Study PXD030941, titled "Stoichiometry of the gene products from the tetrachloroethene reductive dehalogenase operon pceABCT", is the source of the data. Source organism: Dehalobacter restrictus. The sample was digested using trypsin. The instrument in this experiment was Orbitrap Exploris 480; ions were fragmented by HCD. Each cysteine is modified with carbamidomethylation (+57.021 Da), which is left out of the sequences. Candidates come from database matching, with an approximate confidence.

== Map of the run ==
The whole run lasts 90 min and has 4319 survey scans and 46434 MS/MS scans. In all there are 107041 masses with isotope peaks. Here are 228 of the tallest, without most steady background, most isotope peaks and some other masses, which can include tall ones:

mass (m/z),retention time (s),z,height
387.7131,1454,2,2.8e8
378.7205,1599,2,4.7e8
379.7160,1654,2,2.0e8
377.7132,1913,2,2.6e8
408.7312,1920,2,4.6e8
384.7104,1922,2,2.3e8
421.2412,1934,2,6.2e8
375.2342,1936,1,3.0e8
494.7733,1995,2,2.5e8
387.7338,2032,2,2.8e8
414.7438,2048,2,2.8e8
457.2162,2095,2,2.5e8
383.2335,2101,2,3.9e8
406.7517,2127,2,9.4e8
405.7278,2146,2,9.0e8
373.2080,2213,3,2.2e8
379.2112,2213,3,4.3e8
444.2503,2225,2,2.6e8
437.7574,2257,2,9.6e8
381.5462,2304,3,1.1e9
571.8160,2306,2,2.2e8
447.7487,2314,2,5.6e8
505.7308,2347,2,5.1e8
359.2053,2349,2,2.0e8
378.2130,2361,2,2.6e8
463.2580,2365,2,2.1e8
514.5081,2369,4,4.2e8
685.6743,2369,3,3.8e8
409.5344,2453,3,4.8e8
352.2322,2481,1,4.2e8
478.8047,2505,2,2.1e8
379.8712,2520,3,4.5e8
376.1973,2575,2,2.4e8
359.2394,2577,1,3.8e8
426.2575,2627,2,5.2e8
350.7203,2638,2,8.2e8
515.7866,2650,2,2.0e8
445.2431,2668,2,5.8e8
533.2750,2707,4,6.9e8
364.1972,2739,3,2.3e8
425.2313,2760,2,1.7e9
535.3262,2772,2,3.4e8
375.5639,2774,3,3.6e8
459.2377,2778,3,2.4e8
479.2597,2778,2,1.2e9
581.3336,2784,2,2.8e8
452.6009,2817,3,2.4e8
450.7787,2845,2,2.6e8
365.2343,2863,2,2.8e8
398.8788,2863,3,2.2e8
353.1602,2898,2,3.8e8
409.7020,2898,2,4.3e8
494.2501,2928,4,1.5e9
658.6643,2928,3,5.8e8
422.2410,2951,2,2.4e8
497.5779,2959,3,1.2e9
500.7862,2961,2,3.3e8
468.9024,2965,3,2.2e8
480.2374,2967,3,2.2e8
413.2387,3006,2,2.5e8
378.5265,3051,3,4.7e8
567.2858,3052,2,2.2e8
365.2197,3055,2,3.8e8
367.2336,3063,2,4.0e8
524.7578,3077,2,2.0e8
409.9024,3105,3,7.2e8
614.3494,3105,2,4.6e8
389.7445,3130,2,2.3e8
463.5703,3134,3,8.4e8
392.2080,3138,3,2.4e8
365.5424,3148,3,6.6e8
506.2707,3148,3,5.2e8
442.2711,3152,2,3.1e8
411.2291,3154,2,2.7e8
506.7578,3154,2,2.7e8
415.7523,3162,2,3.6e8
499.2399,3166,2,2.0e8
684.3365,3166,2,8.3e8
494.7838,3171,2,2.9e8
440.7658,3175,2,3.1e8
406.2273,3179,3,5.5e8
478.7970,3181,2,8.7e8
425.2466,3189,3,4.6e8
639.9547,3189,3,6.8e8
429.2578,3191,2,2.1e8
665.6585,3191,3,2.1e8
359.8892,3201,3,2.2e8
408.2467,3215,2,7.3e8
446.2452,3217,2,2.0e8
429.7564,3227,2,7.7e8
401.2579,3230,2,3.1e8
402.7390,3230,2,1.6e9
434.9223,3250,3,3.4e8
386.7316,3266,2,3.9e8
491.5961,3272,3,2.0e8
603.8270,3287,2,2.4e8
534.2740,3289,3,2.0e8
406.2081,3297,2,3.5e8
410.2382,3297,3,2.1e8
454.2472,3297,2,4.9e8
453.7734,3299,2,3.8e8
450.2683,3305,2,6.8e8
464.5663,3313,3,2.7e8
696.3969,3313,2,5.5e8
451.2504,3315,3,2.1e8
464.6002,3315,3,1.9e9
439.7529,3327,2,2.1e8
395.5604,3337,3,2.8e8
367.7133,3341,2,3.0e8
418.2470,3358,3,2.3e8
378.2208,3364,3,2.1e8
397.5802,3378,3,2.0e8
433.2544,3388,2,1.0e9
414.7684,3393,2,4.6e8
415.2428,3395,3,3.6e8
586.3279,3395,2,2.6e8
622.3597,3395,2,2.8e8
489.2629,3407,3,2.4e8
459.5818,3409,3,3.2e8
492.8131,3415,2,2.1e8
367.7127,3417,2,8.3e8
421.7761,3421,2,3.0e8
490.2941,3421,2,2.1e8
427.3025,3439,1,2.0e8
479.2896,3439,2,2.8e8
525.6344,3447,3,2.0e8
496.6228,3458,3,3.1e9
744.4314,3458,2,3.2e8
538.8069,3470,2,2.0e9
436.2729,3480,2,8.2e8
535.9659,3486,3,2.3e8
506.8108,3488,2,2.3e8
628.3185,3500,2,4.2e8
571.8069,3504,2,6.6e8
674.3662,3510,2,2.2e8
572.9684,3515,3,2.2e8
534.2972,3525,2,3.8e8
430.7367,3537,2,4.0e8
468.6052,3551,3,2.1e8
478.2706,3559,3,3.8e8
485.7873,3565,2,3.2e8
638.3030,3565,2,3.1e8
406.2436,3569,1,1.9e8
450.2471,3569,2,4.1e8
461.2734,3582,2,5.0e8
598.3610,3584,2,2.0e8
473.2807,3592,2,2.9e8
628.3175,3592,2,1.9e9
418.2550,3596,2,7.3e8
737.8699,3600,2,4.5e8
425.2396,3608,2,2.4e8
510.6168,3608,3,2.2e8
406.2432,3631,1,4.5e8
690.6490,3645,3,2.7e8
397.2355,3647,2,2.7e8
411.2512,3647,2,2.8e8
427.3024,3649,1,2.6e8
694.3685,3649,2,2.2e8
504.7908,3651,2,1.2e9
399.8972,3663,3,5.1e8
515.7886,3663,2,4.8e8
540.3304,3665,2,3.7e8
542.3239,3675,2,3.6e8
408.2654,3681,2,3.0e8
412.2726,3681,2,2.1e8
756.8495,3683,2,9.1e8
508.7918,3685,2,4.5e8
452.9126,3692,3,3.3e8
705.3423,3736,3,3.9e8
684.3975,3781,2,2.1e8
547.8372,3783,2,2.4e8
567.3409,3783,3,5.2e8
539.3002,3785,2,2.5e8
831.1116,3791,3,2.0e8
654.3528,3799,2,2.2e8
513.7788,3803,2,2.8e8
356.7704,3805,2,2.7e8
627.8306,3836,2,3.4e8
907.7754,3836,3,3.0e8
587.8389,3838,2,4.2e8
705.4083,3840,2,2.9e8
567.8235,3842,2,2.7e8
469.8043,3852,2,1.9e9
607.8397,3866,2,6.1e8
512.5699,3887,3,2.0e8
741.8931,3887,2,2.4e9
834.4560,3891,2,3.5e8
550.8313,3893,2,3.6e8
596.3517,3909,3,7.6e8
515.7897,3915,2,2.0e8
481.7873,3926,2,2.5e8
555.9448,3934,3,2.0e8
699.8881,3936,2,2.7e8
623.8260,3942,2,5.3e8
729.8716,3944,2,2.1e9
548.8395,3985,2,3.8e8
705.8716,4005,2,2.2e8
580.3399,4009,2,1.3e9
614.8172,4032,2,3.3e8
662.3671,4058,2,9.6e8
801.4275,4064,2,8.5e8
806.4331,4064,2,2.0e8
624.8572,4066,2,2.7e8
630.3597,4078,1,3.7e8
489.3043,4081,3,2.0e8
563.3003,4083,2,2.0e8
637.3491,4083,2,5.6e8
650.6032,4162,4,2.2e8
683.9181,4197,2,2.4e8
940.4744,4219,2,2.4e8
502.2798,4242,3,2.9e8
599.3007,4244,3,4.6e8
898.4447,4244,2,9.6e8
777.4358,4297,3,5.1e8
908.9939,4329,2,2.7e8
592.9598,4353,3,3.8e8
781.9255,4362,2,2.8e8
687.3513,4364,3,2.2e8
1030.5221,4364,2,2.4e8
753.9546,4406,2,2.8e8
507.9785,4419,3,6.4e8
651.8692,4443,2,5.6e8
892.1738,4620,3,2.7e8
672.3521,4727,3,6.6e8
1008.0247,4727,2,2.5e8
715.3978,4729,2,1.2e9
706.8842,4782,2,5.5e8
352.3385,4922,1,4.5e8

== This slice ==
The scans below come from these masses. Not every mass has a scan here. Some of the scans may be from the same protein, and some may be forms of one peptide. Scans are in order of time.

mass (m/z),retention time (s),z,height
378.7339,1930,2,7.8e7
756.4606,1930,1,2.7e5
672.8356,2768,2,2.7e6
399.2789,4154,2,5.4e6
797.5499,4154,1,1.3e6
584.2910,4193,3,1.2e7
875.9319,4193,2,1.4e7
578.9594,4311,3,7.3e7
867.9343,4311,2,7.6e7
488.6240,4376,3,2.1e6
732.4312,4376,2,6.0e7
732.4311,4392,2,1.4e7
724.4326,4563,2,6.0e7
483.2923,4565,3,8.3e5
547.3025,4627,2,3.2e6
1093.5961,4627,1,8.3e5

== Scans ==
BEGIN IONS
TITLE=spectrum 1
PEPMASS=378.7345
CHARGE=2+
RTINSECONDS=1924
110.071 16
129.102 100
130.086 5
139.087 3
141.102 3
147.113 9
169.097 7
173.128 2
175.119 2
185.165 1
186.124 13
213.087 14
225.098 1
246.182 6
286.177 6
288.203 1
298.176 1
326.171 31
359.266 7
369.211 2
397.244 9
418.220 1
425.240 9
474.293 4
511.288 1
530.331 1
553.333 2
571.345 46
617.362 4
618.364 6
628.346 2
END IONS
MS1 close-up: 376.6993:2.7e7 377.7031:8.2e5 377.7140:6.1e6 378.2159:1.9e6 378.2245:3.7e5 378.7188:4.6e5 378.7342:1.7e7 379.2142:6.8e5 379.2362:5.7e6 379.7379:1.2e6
Explained peaks:
| m/z | ion |
|---|---|
| 147.113 | y1 |
| 246.182 | y2 |
| 359.266 | y3 |
| 474.293 | y4 |
| 571.345 | y5 |
| 286.177 | y5++ |
| 186.124 | b2 |
| 511.288 | b5 |
| 129.102 | y1-H2O |
| 130.086 | y1-NH3 |
| 553.333 | y5-H2O |
| 169.097 | b2-NH3 |
| 326.171 | internal PDL |
| 425.240 | internal PDLV |
Assignment: GKPDLVK 99%

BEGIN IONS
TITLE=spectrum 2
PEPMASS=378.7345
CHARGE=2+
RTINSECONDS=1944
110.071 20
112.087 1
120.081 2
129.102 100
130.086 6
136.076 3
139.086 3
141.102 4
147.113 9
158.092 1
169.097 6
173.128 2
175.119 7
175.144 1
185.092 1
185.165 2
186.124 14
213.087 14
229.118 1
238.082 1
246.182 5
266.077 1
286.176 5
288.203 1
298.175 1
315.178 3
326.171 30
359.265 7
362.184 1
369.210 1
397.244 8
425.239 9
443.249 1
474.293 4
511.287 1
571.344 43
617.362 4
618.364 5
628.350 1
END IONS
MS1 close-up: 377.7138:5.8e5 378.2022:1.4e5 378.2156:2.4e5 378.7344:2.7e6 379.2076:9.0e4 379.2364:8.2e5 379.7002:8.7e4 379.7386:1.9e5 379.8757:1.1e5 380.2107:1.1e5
The same precursor as scan 1 and at about the same time. Shared peaks include scan 1's b2, b5, y1, y2, y3, y4, y5 and y5++.
Explained peaks:
| m/z | ion |
|---|---|
| 147.113 | y1 |
| 246.182 | y2 |
| 359.265 | y3 |
| 474.293 | y4 |
| 571.344 | y5 |
| 286.176 | y5++ |
| 186.124 | b2 |
| 511.287 | b5 |
| 129.102 | y1-H2O |
| 130.086 | y1-NH3 |
| 169.097 | b2-NH3 |
| 326.171 | internal PDL |
| 425.239 | internal PDLV |
Assignment: GKPDLVK 99%

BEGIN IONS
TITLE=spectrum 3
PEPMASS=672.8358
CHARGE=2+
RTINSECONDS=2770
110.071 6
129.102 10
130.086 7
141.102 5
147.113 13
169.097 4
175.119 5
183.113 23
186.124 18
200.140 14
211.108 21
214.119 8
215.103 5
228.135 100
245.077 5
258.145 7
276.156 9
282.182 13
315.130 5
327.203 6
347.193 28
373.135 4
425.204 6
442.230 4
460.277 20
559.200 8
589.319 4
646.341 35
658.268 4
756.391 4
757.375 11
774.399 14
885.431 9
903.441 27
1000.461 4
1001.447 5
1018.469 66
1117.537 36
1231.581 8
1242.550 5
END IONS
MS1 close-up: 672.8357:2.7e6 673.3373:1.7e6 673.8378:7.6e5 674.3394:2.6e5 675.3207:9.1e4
Explained peaks:
| m/z | ion |
|---|---|
| 147.113 | y1 |
| 276.156 | y2 |
| 347.193 | y3 |
| 460.277 | y4 |
| 589.319 | y5 |
| 646.341 | y6 |
| 774.399 | y7 |
| 903.441 | y8 |
| 1018.469 | y9 |
| 1117.537 | y10 |
| 1231.581 | y11 |
| 228.135 | b2 |
| 327.203 | b3 |
| 442.230 | b4 |
| 129.102 | y1-H2O |
| 130.086 | y1-NH3 |
| 258.145 | y2-H2O |
| 756.391 | y7-H2O |
| 757.375 | y7-NH3 |
| 885.431 | y8-H2O |
| 1000.461 | y9-H2O |
| 1001.447 | y9-NH3 |
| 211.108 | b2-NH3 |
| 425.204 | b4-NH3 |
| 200.140 | a2 |
| 186.124 | internal NV-CO |
| 214.119 | internal NV |
| 215.103 | internal VD |
| 245.077 | internal DE |
| 315.130 | internal EQG |
| 373.135 | internal DEQ |
Assignment: LNVDEQGEIAEK 99%

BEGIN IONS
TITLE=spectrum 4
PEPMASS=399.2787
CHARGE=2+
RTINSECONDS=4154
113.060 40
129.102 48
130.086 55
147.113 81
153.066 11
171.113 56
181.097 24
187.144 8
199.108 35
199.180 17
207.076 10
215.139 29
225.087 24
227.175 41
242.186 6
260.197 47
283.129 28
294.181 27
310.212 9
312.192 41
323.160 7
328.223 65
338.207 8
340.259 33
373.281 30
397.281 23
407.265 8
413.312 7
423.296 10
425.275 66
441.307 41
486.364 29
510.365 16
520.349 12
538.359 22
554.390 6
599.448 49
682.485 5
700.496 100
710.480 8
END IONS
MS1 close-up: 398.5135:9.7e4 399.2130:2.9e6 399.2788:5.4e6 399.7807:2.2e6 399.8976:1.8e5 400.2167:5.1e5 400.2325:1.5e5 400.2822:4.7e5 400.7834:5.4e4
Explained peaks:
| m/z | ion |
|---|---|
| 147.113 | y1 |
| 260.197 | y2 |
| 373.281 | y3 |
| 486.364 | y4 |
| 599.448 | y5 |
| 700.496 | y6 |
| 199.108 | b2 |
| 312.192 | b3 |
| 425.275 | b4 |
| 538.359 | b5 |
| 129.102 | y1-H2O |
| 130.086 | y1-NH3 |
| 242.186 | y2-H2O |
| 682.485 | y6-H2O |
| 181.097 | b2-H2O |
| 294.181 | b3-H2O |
| 407.265 | b4-H2O |
| 520.349 | b5-H2O |
| 171.113 | a2 |
| 397.281 | a4 |
| 510.365 | a5 |
| 187.144 | internal TL-CO |
| 199.180 | internal LL-CO |
| 215.139 | internal TL |
| 227.175 | internal LL |
| 310.212 | internal TLL-H2O |
| 328.223 | internal TLL |
| 340.259 | internal LLL |
| 441.307 | internal TLLL |
Assignment: PTLLLIK 99%

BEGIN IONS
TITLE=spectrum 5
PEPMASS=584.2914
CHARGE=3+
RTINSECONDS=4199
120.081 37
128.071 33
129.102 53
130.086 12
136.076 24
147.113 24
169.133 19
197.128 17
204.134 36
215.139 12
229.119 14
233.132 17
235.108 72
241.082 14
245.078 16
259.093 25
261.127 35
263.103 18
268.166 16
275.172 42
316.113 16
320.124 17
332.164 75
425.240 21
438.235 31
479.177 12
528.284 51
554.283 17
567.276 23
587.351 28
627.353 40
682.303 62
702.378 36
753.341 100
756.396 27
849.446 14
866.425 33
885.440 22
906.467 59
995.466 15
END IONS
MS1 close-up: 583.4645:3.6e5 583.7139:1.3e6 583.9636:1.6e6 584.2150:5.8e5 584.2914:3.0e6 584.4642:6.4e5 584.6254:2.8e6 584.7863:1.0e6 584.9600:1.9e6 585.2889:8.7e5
Explained peaks:
| m/z | ion |
|---|---|
| 147.113 | y1 |
| 204.134 | y2 |
| 275.172 | y3 |
| 438.235 | y4 |
| 567.276 | y5 |
| 682.303 | y6 |
| 753.341 | y7 |
| 866.425 | y8 |
| 995.466 | y9 |
| 261.127 | b2 |
| 332.164 | b3 |
| 528.284 | b5 |
| 627.353 | b6 |
| 756.396 | b7 |
| 885.440 | b8 |
| 129.102 | y1-H2O |
| 130.086 | y1-NH3 |
| 197.128 | b2-CH4SO |
| 268.166 | b3-CH4SO |
| 233.132 | a2 |
| 229.119 | internal VE |
| 235.108 | internal YA |
| 241.082 | internal EE-H2O |
| 245.078 | internal DE |
| 259.093 | internal EE |
| 316.113 | internal ADE |
| 425.240 | internal PVVE |
| 479.177 | internal ADEY |
| 554.283 | internal PVVEE |
| 136.076 | Imm-Y |
Assignment: M[+15.9949]IAPVVEELADEYAGK 99%

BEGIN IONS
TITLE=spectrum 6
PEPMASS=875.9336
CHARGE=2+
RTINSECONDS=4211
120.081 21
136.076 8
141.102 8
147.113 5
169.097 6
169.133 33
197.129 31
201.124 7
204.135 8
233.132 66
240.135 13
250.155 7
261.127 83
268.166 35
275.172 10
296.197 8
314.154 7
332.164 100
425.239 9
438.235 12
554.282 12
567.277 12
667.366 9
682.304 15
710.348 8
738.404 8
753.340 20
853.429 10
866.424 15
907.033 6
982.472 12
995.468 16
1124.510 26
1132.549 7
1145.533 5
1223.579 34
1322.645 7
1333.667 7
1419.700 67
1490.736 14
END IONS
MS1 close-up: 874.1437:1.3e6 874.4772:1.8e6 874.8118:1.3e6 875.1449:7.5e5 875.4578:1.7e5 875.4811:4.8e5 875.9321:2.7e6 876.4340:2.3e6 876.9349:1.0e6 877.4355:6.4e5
Same neutral mass as scan 5, in a different charge state and at about the same time. Shared peaks include scan 5's y2, y3, y4, y5, y6, y7, y8 and y9.
Explained peaks:
| m/z | ion |
|---|---|
| 147.113 | y1 |
| 204.135 | y2 |
| 275.172 | y3 |
| 438.235 | y4 |
| 567.277 | y5 |
| 682.304 | y6 |
| 753.340 | y7 |
| 866.424 | y8 |
| 995.468 | y9 |
| 1124.510 | y10 |
| 1223.579 | y11 |
| 1322.645 | y12 |
| 1419.700 | y13 |
| 710.348 | y13++ |
| 1490.736 | y14 |
| 261.127 | b2 |
| 332.164 | b3 |
| 197.129 | b2-CH4SO |
| 268.166 | b3-CH4SO |
| 314.154 | b3-H2O |
| 233.132 | a2 |
| 141.102 | internal AP-CO |
| 169.097 | internal AP |
| 296.197 | internal PVV |
| 425.239 | internal PVVE |
| 554.282 | internal PVVEE |
| 667.366 | internal PVVEEL |
| 136.076 | Imm-Y |
Assignment: M[+15.9949]IAPVVEELADEYAGK 99%

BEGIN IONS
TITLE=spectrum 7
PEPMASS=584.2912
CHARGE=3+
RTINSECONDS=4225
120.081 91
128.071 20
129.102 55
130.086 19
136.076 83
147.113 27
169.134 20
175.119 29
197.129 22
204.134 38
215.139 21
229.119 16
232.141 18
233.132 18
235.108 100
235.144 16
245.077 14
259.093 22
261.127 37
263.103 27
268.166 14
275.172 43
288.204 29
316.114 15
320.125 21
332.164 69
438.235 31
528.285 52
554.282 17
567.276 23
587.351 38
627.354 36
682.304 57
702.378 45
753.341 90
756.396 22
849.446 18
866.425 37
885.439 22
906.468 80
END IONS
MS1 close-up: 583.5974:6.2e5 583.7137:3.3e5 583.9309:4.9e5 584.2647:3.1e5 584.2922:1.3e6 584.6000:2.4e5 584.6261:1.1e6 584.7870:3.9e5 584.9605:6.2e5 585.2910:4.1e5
Same precursor as scan 5 and at about the same time. Recurring here: that scan's y1, y2, y3, y4, y5, y6, y7 and y8.
Explained peaks:
| m/z | ion |
|---|---|
| 147.113 | y1 |
| 204.134 | y2 |
| 275.172 | y3 |
| 438.235 | y4 |
| 567.276 | y5 |
| 682.304 | y6 |
| 753.341 | y7 |
| 866.425 | y8 |
| 261.127 | b2 |
| 332.164 | b3 |
| 528.285 | b5 |
| 627.354 | b6 |
| 756.396 | b7 |
| 885.439 | b8 |
| 129.102 | y1-H2O |
| 130.086 | y1-NH3 |
| 197.129 | b2-CH4SO |
| 268.166 | b3-CH4SO |
| 233.132 | a2 |
| 229.119 | internal VE |
| 235.108 | internal YA |
| 245.077 | internal DE |
| 259.093 | internal EE |
| 316.114 | internal ADE |
| 554.282 | internal PVVEE |
| 136.076 | Imm-Y |
Assignment: M[+15.9949]IAPVVEELADEYAGK 99%

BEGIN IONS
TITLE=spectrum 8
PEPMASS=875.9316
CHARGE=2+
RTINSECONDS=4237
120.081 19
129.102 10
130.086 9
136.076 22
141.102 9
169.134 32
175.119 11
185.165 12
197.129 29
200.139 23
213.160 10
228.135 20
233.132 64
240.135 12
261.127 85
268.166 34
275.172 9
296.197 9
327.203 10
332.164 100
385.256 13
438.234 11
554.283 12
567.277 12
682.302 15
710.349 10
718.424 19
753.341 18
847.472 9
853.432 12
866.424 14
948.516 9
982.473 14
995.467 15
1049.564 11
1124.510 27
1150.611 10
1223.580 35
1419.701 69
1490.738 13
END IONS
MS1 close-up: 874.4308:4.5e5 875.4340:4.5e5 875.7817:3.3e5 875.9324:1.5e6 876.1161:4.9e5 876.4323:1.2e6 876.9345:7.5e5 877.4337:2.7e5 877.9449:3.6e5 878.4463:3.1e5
The same neutral mass as scan 7, at another charge and at about the same time. The peaks in common include that scan's b2, b3, y3, y4, y5, y6, y7 and y8.
Explained peaks:
| m/z | ion |
|---|---|
| 275.172 | y3 |
| 438.234 | y4 |
| 567.277 | y5 |
| 682.302 | y6 |
| 753.341 | y7 |
| 866.424 | y8 |
| 995.467 | y9 |
| 1124.510 | y10 |
| 1223.580 | y11 |
| 1419.701 | y13 |
| 710.349 | y13++ |
| 1490.738 | y14 |
| 261.127 | b2 |
| 332.164 | b3 |
| 129.102 | y1-H2O |
| 130.086 | y1-NH3 |
| 197.129 | b2-CH4SO |
| 268.166 | b3-CH4SO |
| 233.132 | a2 |
| 296.197 | internal PVV |
| 554.283 | internal PVVEE |
| 136.076 | Imm-Y |
Assignment: M[+15.9949]IAPVVEELADEYAGK 99%

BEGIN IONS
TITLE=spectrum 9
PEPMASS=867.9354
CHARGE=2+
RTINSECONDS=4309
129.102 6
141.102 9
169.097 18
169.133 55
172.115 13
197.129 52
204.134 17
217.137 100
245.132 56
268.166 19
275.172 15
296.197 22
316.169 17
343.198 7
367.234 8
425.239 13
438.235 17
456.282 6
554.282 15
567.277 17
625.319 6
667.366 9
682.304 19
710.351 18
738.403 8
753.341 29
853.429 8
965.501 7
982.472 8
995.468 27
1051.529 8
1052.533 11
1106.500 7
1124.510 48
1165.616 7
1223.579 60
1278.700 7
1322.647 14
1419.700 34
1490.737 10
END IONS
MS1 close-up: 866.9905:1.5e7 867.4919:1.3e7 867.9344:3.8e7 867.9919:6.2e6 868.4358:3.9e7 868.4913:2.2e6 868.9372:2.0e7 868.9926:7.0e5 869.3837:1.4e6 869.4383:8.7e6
Compared with scan 8, the neutral mass is about 15.99 Da lighter. Recurring here: that scan's y6, y7, y9, y10, y11, y13, y13++ and y14. Shifted by that mass: that scan's b2 to 245.132, b3 to 316.169.
Explained peaks:
| m/z | ion |
|---|---|
| 204.134 | y2 |
| 275.172 | y3 |
| 438.235 | y4 |
| 567.277 | y5 |
| 682.304 | y6 |
| 753.341 | y7 |
| 995.468 | y9 |
| 1124.510 | y10 |
| 1223.579 | y11 |
| 1322.647 | y12 |
| 1419.700 | y13 |
| 710.351 | y13++ |
| 1490.737 | y14 |
| 245.132 | b2 |
| 316.169 | b3 |
| 129.102 | y1-H2O |
| 1106.500 | y10-H2O |
| 217.137 | a2 |
| 141.102 | internal AP-CO |
| 169.097 | internal AP |
| 169.133 | internal PV-CO |
| 197.129 | internal PV |
| 268.166 | internal APV |
| 296.197 | internal PVV |
| 367.234 | internal APVV |
| 425.239 | internal PVVE |
| 554.282 | internal PVVEE |
| 667.366 | internal PVVEEL |
Assignment: MIAPVVEELADEYAGK 99%

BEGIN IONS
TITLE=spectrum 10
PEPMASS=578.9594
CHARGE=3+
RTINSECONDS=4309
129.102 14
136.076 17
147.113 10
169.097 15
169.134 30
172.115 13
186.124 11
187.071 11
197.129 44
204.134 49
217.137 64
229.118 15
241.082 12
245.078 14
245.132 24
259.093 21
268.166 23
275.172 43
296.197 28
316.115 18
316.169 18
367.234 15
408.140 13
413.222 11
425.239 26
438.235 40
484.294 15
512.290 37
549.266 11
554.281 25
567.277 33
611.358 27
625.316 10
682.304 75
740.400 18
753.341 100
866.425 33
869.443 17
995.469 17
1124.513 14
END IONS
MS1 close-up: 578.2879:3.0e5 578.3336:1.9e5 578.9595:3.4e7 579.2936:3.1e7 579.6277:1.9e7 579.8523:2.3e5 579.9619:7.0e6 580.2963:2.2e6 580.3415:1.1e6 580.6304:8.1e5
The same neutral mass as scan 9, in a different charge state and at about the same time. The peaks in common include scan 9's y2, y3, y4, y5, y6, y7, y9 and y10.
Explained peaks:
| m/z | ion |
|---|---|
| 147.113 | y1 |
| 204.134 | y2 |
| 275.172 | y3 |
| 438.235 | y4 |
| 567.277 | y5 |
| 682.304 | y6 |
| 753.341 | y7 |
| 866.425 | y8 |
| 995.469 | y9 |
| 1124.513 | y10 |
| 245.132 | b2 |
| 316.169 | b3 |
| 413.222 | b4 |
| 512.290 | b5 |
| 611.358 | b6 |
| 740.400 | b7 |
| 869.443 | b8 |
| 129.102 | y1-H2O |
| 186.124 | y2-H2O |
| 549.266 | y5-H2O |
| 217.137 | a2 |
| 484.294 | a5 |
| 169.097 | internal AP |
| 169.134 | internal PV-CO |
| 187.071 | internal AD |
| 197.129 | internal PV |
| 229.118 | internal VE |
| 241.082 | internal EE-H2O |
| 245.078 | internal DE |
| 259.093 | internal EE |
| 268.166 | internal APV |
| 296.197 | internal PVV |
| 316.115 | internal ADE |
| 367.234 | internal APVV |
| 408.140 | internal DEY |
| 425.239 | internal PVVE |
| 554.281 | internal PVVEE |
| 136.076 | Imm-Y |
Assignment: MIAPVVEELADEYAGK 99%

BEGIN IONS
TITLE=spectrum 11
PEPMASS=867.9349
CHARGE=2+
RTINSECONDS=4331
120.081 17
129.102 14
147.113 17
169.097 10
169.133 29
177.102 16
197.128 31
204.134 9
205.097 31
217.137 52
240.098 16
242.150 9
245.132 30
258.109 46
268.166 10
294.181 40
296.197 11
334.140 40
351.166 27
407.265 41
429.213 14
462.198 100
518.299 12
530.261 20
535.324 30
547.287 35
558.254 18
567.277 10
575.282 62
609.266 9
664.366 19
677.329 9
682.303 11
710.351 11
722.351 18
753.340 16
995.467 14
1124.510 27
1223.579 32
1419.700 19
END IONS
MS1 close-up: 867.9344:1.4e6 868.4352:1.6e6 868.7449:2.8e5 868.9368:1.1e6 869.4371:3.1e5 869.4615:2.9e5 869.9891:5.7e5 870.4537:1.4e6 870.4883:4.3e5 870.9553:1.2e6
Same precursor as scan 9 and at about the same time. Recurring here: that scan's y5, y6, y7, y9, y10, y11, y13 and y13++.
Explained peaks:
| m/z | ion |
|---|---|
| 147.113 | y1 |
| 204.134 | y2 |
| 567.277 | y5 |
| 682.303 | y6 |
| 753.340 | y7 |
| 995.467 | y9 |
| 1124.510 | y10 |
| 1223.579 | y11 |
| 1419.700 | y13 |
| 710.351 | y13++ |
| 245.132 | b2 |
| 129.102 | y1-H2O |
| 217.137 | a2 |
| 268.166 | internal APV |
| 296.197 | internal PVV |
Assignment: MIAPVVEELADEYAGK 99%

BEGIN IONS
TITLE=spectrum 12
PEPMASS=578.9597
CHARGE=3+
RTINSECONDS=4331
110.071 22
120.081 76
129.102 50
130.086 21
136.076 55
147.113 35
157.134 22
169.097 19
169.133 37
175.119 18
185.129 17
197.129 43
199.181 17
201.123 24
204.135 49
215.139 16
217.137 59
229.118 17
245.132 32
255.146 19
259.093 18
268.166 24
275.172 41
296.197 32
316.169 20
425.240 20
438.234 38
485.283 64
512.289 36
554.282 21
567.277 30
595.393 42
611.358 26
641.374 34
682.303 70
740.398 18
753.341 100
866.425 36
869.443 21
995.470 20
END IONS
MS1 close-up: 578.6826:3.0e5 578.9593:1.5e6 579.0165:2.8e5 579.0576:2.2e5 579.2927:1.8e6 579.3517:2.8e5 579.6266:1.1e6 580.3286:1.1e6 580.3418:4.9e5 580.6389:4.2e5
The same precursor as scan 10 and at about the same time. Shared peaks include that scan's y2, y3, y4, y5, y6, y7, y8 and y9.
Explained peaks:
| m/z | ion |
|---|---|
| 147.113 | y1 |
| 204.135 | y2 |
| 275.172 | y3 |
| 438.234 | y4 |
| 567.277 | y5 |
| 682.303 | y6 |
| 753.341 | y7 |
| 866.425 | y8 |
| 995.470 | y9 |
| 245.132 | b2 |
| 316.169 | b3 |
| 512.289 | b5 |
| 611.358 | b6 |
| 740.398 | b7 |
| 869.443 | b8 |
| 129.102 | y1-H2O |
| 130.086 | y1-NH3 |
| 217.137 | a2 |
| 157.134 | internal IA-CO |
| 169.097 | internal AP |
| 169.133 | internal PV-CO |
| 185.129 | internal IA |
| 197.129 | internal PV |
| 201.123 | internal VE-CO |
| 229.118 | internal VE |
| 259.093 | internal EE |
| 268.166 | internal APV |
| 296.197 | internal PVV |
| 425.240 | internal PVVE |
| 554.282 | internal PVVEE |
| 136.076 | Imm-Y |
Assignment: MIAPVVEELADEYAGK 99%

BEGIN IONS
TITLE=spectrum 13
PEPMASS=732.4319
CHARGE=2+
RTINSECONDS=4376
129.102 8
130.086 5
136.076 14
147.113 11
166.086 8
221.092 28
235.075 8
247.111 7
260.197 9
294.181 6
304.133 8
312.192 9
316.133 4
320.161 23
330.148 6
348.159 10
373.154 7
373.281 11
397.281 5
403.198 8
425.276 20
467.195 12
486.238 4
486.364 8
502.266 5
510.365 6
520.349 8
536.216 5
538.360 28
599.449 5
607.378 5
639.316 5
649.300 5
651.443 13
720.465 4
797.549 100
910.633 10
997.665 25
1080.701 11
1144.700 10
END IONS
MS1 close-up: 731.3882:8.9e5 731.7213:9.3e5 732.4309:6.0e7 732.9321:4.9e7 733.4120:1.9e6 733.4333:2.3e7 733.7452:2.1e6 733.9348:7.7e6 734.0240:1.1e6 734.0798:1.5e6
Relative to scan 4, the neutral mass is about 666.31 Da heavier. Recurring here: scan 4's y1, y2, y3, y4 and y5.
Explained peaks:
| m/z | ion |
|---|---|
| 147.113 | y1 |
| 260.197 | y2 |
| 373.281 | y3 |
| 486.364 | y4 |
| 599.449 | y5 |
| 797.549 | y7 |
| 910.633 | y8 |
| 997.665 | y9 |
| 1144.700 | y10 |
| 221.092 | b2 |
| 320.161 | b3 |
| 467.195 | b4 |
| 129.102 | y1-H2O |
| 130.086 | y1-NH3 |
| 1080.701 | y10-CH4SO |
| 403.198 | b4-CH4SO |
| 536.216 | b5-H2O |
| 649.300 | b6-H2O |
| 235.075 | internal M[+15.9949]S |
| 247.111 | internal VM[+15.9949] |
| 294.181 | internal IPT-H2O |
| 304.133 | internal GVM[+15.9949] |
| 312.192 | internal IPT |
| 330.148 | internal M[+15.9949]SI-H2O |
| 348.159 | internal M[+15.9949]SI |
| 425.276 | internal IPTL |
| 538.360 | internal PTLLL |
| 651.443 | internal PTLLLI |
| 136.076 | Imm-Y |
Assignment: YGVM[+15.9949]SIPTLLLIK 99%

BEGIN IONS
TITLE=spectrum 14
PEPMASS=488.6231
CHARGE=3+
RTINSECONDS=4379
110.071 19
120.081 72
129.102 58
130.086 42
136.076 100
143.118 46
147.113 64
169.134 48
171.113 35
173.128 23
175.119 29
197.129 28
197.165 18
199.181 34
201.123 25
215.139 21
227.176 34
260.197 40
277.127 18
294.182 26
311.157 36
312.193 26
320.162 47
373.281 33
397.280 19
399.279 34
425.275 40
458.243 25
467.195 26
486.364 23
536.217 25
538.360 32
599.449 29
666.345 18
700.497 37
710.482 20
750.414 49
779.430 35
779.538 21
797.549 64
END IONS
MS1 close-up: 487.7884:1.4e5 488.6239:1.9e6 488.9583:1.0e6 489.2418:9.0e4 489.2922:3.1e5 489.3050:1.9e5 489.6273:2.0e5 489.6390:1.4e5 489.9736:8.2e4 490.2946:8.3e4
The same neutral mass as scan 13, at another charge and at about the same time. The peaks in common include that scan's b3, b4, y1, y2, y3, y4, y5 and y7.
Explained peaks:
| m/z | ion |
|---|---|
| 147.113 | y1 |
| 260.197 | y2 |
| 373.281 | y3 |
| 486.364 | y4 |
| 599.449 | y5 |
| 700.497 | y6 |
| 797.549 | y7 |
| 399.279 | y7++ |
| 320.162 | b3 |
| 467.195 | b4 |
| 129.102 | y1-H2O |
| 130.086 | y1-NH3 |
| 779.538 | y7-H2O |
| 536.217 | b5-H2O |
| 173.128 | internal SI-CO |
| 197.129 | internal TL-H2O |
| 199.181 | internal LL-CO |
| 201.123 | internal SI |
| 215.139 | internal TL |
| 227.176 | internal LL |
| 294.182 | internal IPT-H2O |
| 312.193 | internal IPT |
| 425.275 | internal IPTL |
| 538.360 | internal PTLLL |
| 136.076 | Imm-Y |
Assignment: YGVM[+15.9949]SIPTLLLIK 99%

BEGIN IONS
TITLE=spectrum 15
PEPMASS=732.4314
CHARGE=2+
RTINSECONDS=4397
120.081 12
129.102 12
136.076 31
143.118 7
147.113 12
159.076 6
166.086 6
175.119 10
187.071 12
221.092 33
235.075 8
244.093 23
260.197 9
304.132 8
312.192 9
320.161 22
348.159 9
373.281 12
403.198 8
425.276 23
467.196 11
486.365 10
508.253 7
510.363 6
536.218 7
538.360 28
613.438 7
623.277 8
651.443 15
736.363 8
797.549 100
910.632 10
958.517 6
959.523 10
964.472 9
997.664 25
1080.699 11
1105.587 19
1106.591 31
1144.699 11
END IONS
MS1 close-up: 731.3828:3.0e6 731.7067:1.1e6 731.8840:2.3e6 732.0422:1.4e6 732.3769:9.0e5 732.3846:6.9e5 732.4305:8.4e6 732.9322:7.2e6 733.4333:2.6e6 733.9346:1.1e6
The same neutral mass as scan 14, at another charge and at about the same time. The peaks in common include that scan's b3, b4, y1, y2, y3, y4 and y7.
Explained peaks:
| m/z | ion |
|---|---|
| 147.113 | y1 |
| 260.197 | y2 |
| 373.281 | y3 |
| 486.365 | y4 |
| 797.549 | y7 |
| 910.632 | y8 |
| 997.664 | y9 |
| 1144.699 | y10 |
| 221.092 | b2 |
| 320.161 | b3 |
| 467.196 | b4 |
| 129.102 | y1-H2O |
| 1080.699 | y10-CH4SO |
| 403.198 | b4-CH4SO |
| 536.218 | b5-H2O |
| 235.075 | internal M[+15.9949]S |
| 304.132 | internal GVM[+15.9949] |
| 312.192 | internal IPT |
| 348.159 | internal M[+15.9949]SI |
| 425.276 | internal IPTL |
| 538.360 | internal PTLLL |
| 651.443 | internal PTLLLI |
| 136.076 | Imm-Y |
Assignment: YGVM[+15.9949]SIPTLLLIK 99%
Looks chimeric with: EGLKPLGEEYLDILDEGFR (3+, m/z 731.71): y1 175.119, b2 187.071, y4 508.253, y5 623.277, y6 736.363, y8 964.472

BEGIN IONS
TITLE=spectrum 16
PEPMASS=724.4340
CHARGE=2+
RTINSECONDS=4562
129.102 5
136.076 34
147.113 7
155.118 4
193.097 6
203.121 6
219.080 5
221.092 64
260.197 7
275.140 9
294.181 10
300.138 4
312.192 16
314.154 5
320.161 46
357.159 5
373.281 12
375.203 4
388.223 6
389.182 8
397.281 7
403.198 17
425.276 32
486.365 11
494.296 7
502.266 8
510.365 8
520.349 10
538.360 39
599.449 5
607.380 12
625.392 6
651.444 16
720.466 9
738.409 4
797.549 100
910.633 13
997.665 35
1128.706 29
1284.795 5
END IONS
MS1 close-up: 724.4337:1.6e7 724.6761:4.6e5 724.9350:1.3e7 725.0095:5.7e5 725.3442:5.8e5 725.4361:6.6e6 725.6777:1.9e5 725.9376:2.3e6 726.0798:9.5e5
Relative to scan 14, this peptide measures about 15.99 Da lighter. The peaks in common include scan 14's b3, y1, y2, y3, y4, y5 and y7.
Explained peaks:
| m/z | ion |
|---|---|
| 147.113 | y1 |
| 260.197 | y2 |
| 373.281 | y3 |
| 486.365 | y4 |
| 599.449 | y5 |
| 797.549 | y7 |
| 910.633 | y8 |
| 997.665 | y9 |
| 1128.706 | y10 |
| 1284.795 | y12 |
| 221.092 | b2 |
| 320.161 | b3 |
| 129.102 | y1-H2O |
| 193.097 | a2 |
| 219.080 | internal MS |
| 294.181 | internal IPT-H2O |
| 312.192 | internal IPT |
| 425.276 | internal IPTL |
| 538.360 | internal PTLLL |
| 651.444 | internal PTLLLI |
| 136.076 | Imm-Y |
Assignment: YGVMSIPTLLLIK 99%

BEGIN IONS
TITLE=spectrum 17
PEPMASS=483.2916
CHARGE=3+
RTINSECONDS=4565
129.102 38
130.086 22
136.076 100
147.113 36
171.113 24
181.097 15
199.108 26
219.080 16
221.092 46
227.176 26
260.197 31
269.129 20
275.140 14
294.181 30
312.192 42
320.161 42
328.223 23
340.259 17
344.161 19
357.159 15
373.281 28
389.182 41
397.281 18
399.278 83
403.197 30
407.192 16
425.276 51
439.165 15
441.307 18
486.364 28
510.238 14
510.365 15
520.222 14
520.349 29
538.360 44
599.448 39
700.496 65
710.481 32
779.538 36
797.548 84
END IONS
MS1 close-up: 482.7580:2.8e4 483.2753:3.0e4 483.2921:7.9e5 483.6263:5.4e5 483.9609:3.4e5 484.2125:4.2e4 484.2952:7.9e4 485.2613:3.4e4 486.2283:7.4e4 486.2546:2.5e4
Same neutral mass as scan 16, in a different charge state and at about the same time. Shared peaks include scan 16's b2, b3, y1, y2, y3, y4, y5 and y7.
Explained peaks:
| m/z | ion |
|---|---|
| 147.113 | y1 |
| 260.197 | y2 |
| 373.281 | y3 |
| 486.364 | y4 |
| 599.448 | y5 |
| 700.496 | y6 |
| 797.548 | y7 |
| 399.278 | y7++ |
| 221.092 | b2 |
| 320.161 | b3 |
| 129.102 | y1-H2O |
| 130.086 | y1-NH3 |
| 779.538 | y7-H2O |
| 520.222 | b5-H2O |
| 171.113 | internal PT-CO |
| 181.097 | internal PT-H2O |
| 199.108 | internal PT |
| 219.080 | internal MS |
| 227.176 | internal LL |
| 294.181 | internal IPT-H2O |
| 312.192 | internal IPT |
| 328.223 | internal TLL |
| 340.259 | internal LLL |
| 425.276 | internal IPTL |
| 441.307 | internal TLLL |
| 538.360 | internal PTLLL |
| 136.076 | Imm-Y |
Assignment: YGVMSIPTLLLIK 99%

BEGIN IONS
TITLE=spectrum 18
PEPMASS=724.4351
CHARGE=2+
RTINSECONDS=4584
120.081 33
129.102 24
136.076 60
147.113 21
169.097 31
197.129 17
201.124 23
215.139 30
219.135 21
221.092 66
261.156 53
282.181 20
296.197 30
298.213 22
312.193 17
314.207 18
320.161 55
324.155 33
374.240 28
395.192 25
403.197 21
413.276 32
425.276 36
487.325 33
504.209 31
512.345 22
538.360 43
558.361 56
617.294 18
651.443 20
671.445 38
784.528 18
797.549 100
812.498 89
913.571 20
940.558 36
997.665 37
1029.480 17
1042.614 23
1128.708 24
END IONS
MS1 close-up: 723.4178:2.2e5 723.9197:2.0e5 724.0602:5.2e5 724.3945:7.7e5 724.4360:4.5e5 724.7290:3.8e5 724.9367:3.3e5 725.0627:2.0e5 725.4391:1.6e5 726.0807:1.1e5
Same precursor as scan 16 and at about the same time. The peaks in common include scan 16's b2, b3, y1, y7, y9 and y10.
Explained peaks:
| m/z | ion |
|---|---|
| 147.113 | y1 |
| 797.549 | y7 |
| 997.665 | y9 |
| 1128.708 | y10 |
| 221.092 | b2 |
| 320.161 | b3 |
| 129.102 | y1-H2O |
| 312.193 | internal IPT |
| 425.276 | internal IPTL |
| 538.360 | internal PTLLL |
| 651.443 | internal PTLLLI |
| 136.076 | Imm-Y |
Assignment: YGVMSIPTLLLIK 90%

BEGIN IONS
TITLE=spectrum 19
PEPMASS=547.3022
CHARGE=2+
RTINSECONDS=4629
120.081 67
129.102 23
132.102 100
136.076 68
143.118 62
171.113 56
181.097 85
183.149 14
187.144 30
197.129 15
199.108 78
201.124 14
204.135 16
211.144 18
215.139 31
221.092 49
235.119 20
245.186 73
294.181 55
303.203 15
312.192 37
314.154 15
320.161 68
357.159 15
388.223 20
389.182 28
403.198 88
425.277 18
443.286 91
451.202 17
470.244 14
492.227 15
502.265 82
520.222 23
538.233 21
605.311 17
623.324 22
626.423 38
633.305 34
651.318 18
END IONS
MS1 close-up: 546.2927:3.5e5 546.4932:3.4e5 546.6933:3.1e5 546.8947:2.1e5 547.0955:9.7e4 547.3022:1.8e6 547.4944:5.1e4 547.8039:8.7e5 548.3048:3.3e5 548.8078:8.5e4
Compared with scan 17, the neutral mass is about 354.26 Da lighter. Shared peaks include that scan's b2 and b3. Shifted by that mass: that scan's y4 to 132.102 (y1 here), y5 to 245.186 (y2 here), y7 to 443.286 (y4 here).
Explained peaks:
| m/z | ion |
|---|---|
| 132.102 | y1 |
| 245.186 | y2 |
| 443.286 | y4 |
| 221.092 | b2 |
| 320.161 | b3 |
| 451.202 | b4 |
| 538.233 | b5 |
| 651.318 | b6 |
| 425.277 | y4-H2O |
| 520.222 | b5-H2O |
| 633.305 | b6-H2O |
| 623.324 | a6 |
| 294.181 | internal IPT-H2O |
| 312.192 | internal IPT |
| 136.076 | Imm-Y |
Assignment: YGVMSIPTLL 99%

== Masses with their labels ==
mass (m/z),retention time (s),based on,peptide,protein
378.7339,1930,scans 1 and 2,GKPDLVK,trxA
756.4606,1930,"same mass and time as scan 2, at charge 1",GKPDLVK,trxA
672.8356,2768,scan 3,LNVDEQGEIAEK,trxA
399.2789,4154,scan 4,PTLLLIK,trxA
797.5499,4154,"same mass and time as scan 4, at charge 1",PTLLLIK,trxA
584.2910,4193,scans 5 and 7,M[+15.9949]IAPVVEELADEYAGK,trxA
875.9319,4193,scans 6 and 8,M[+15.9949]IAPVVEELADEYAGK,trxA
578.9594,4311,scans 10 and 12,MIAPVVEELADEYAGK,trxA
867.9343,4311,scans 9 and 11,MIAPVVEELADEYAGK,trxA
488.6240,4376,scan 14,YGVM[+15.9949]SIPTLLLIK,trxA
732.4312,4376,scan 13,YGVM[+15.9949]SIPTLLLIK,trxA
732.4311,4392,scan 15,YGVM[+15.9949]SIPTLLLIK,trxA
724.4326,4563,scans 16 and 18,YGVMSIPTLLLIK,trxA
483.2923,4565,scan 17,YGVMSIPTLLLIK,trxA
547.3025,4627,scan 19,YGVMSIPTLL,trxA
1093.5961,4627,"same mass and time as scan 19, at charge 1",YGVMSIPTLL,trxA

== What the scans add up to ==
- Scans 1, 2, 3, 4, 5, 6, 7, 8, 9, 10, 11, 12, 13, 14, 15, 16, 17, 18 and 19: 6 peptides of Thioredoxin (trxA, A0A857DJF5). These scans cover residues 39-54, 60-84 and 97-103 of its 109 residues.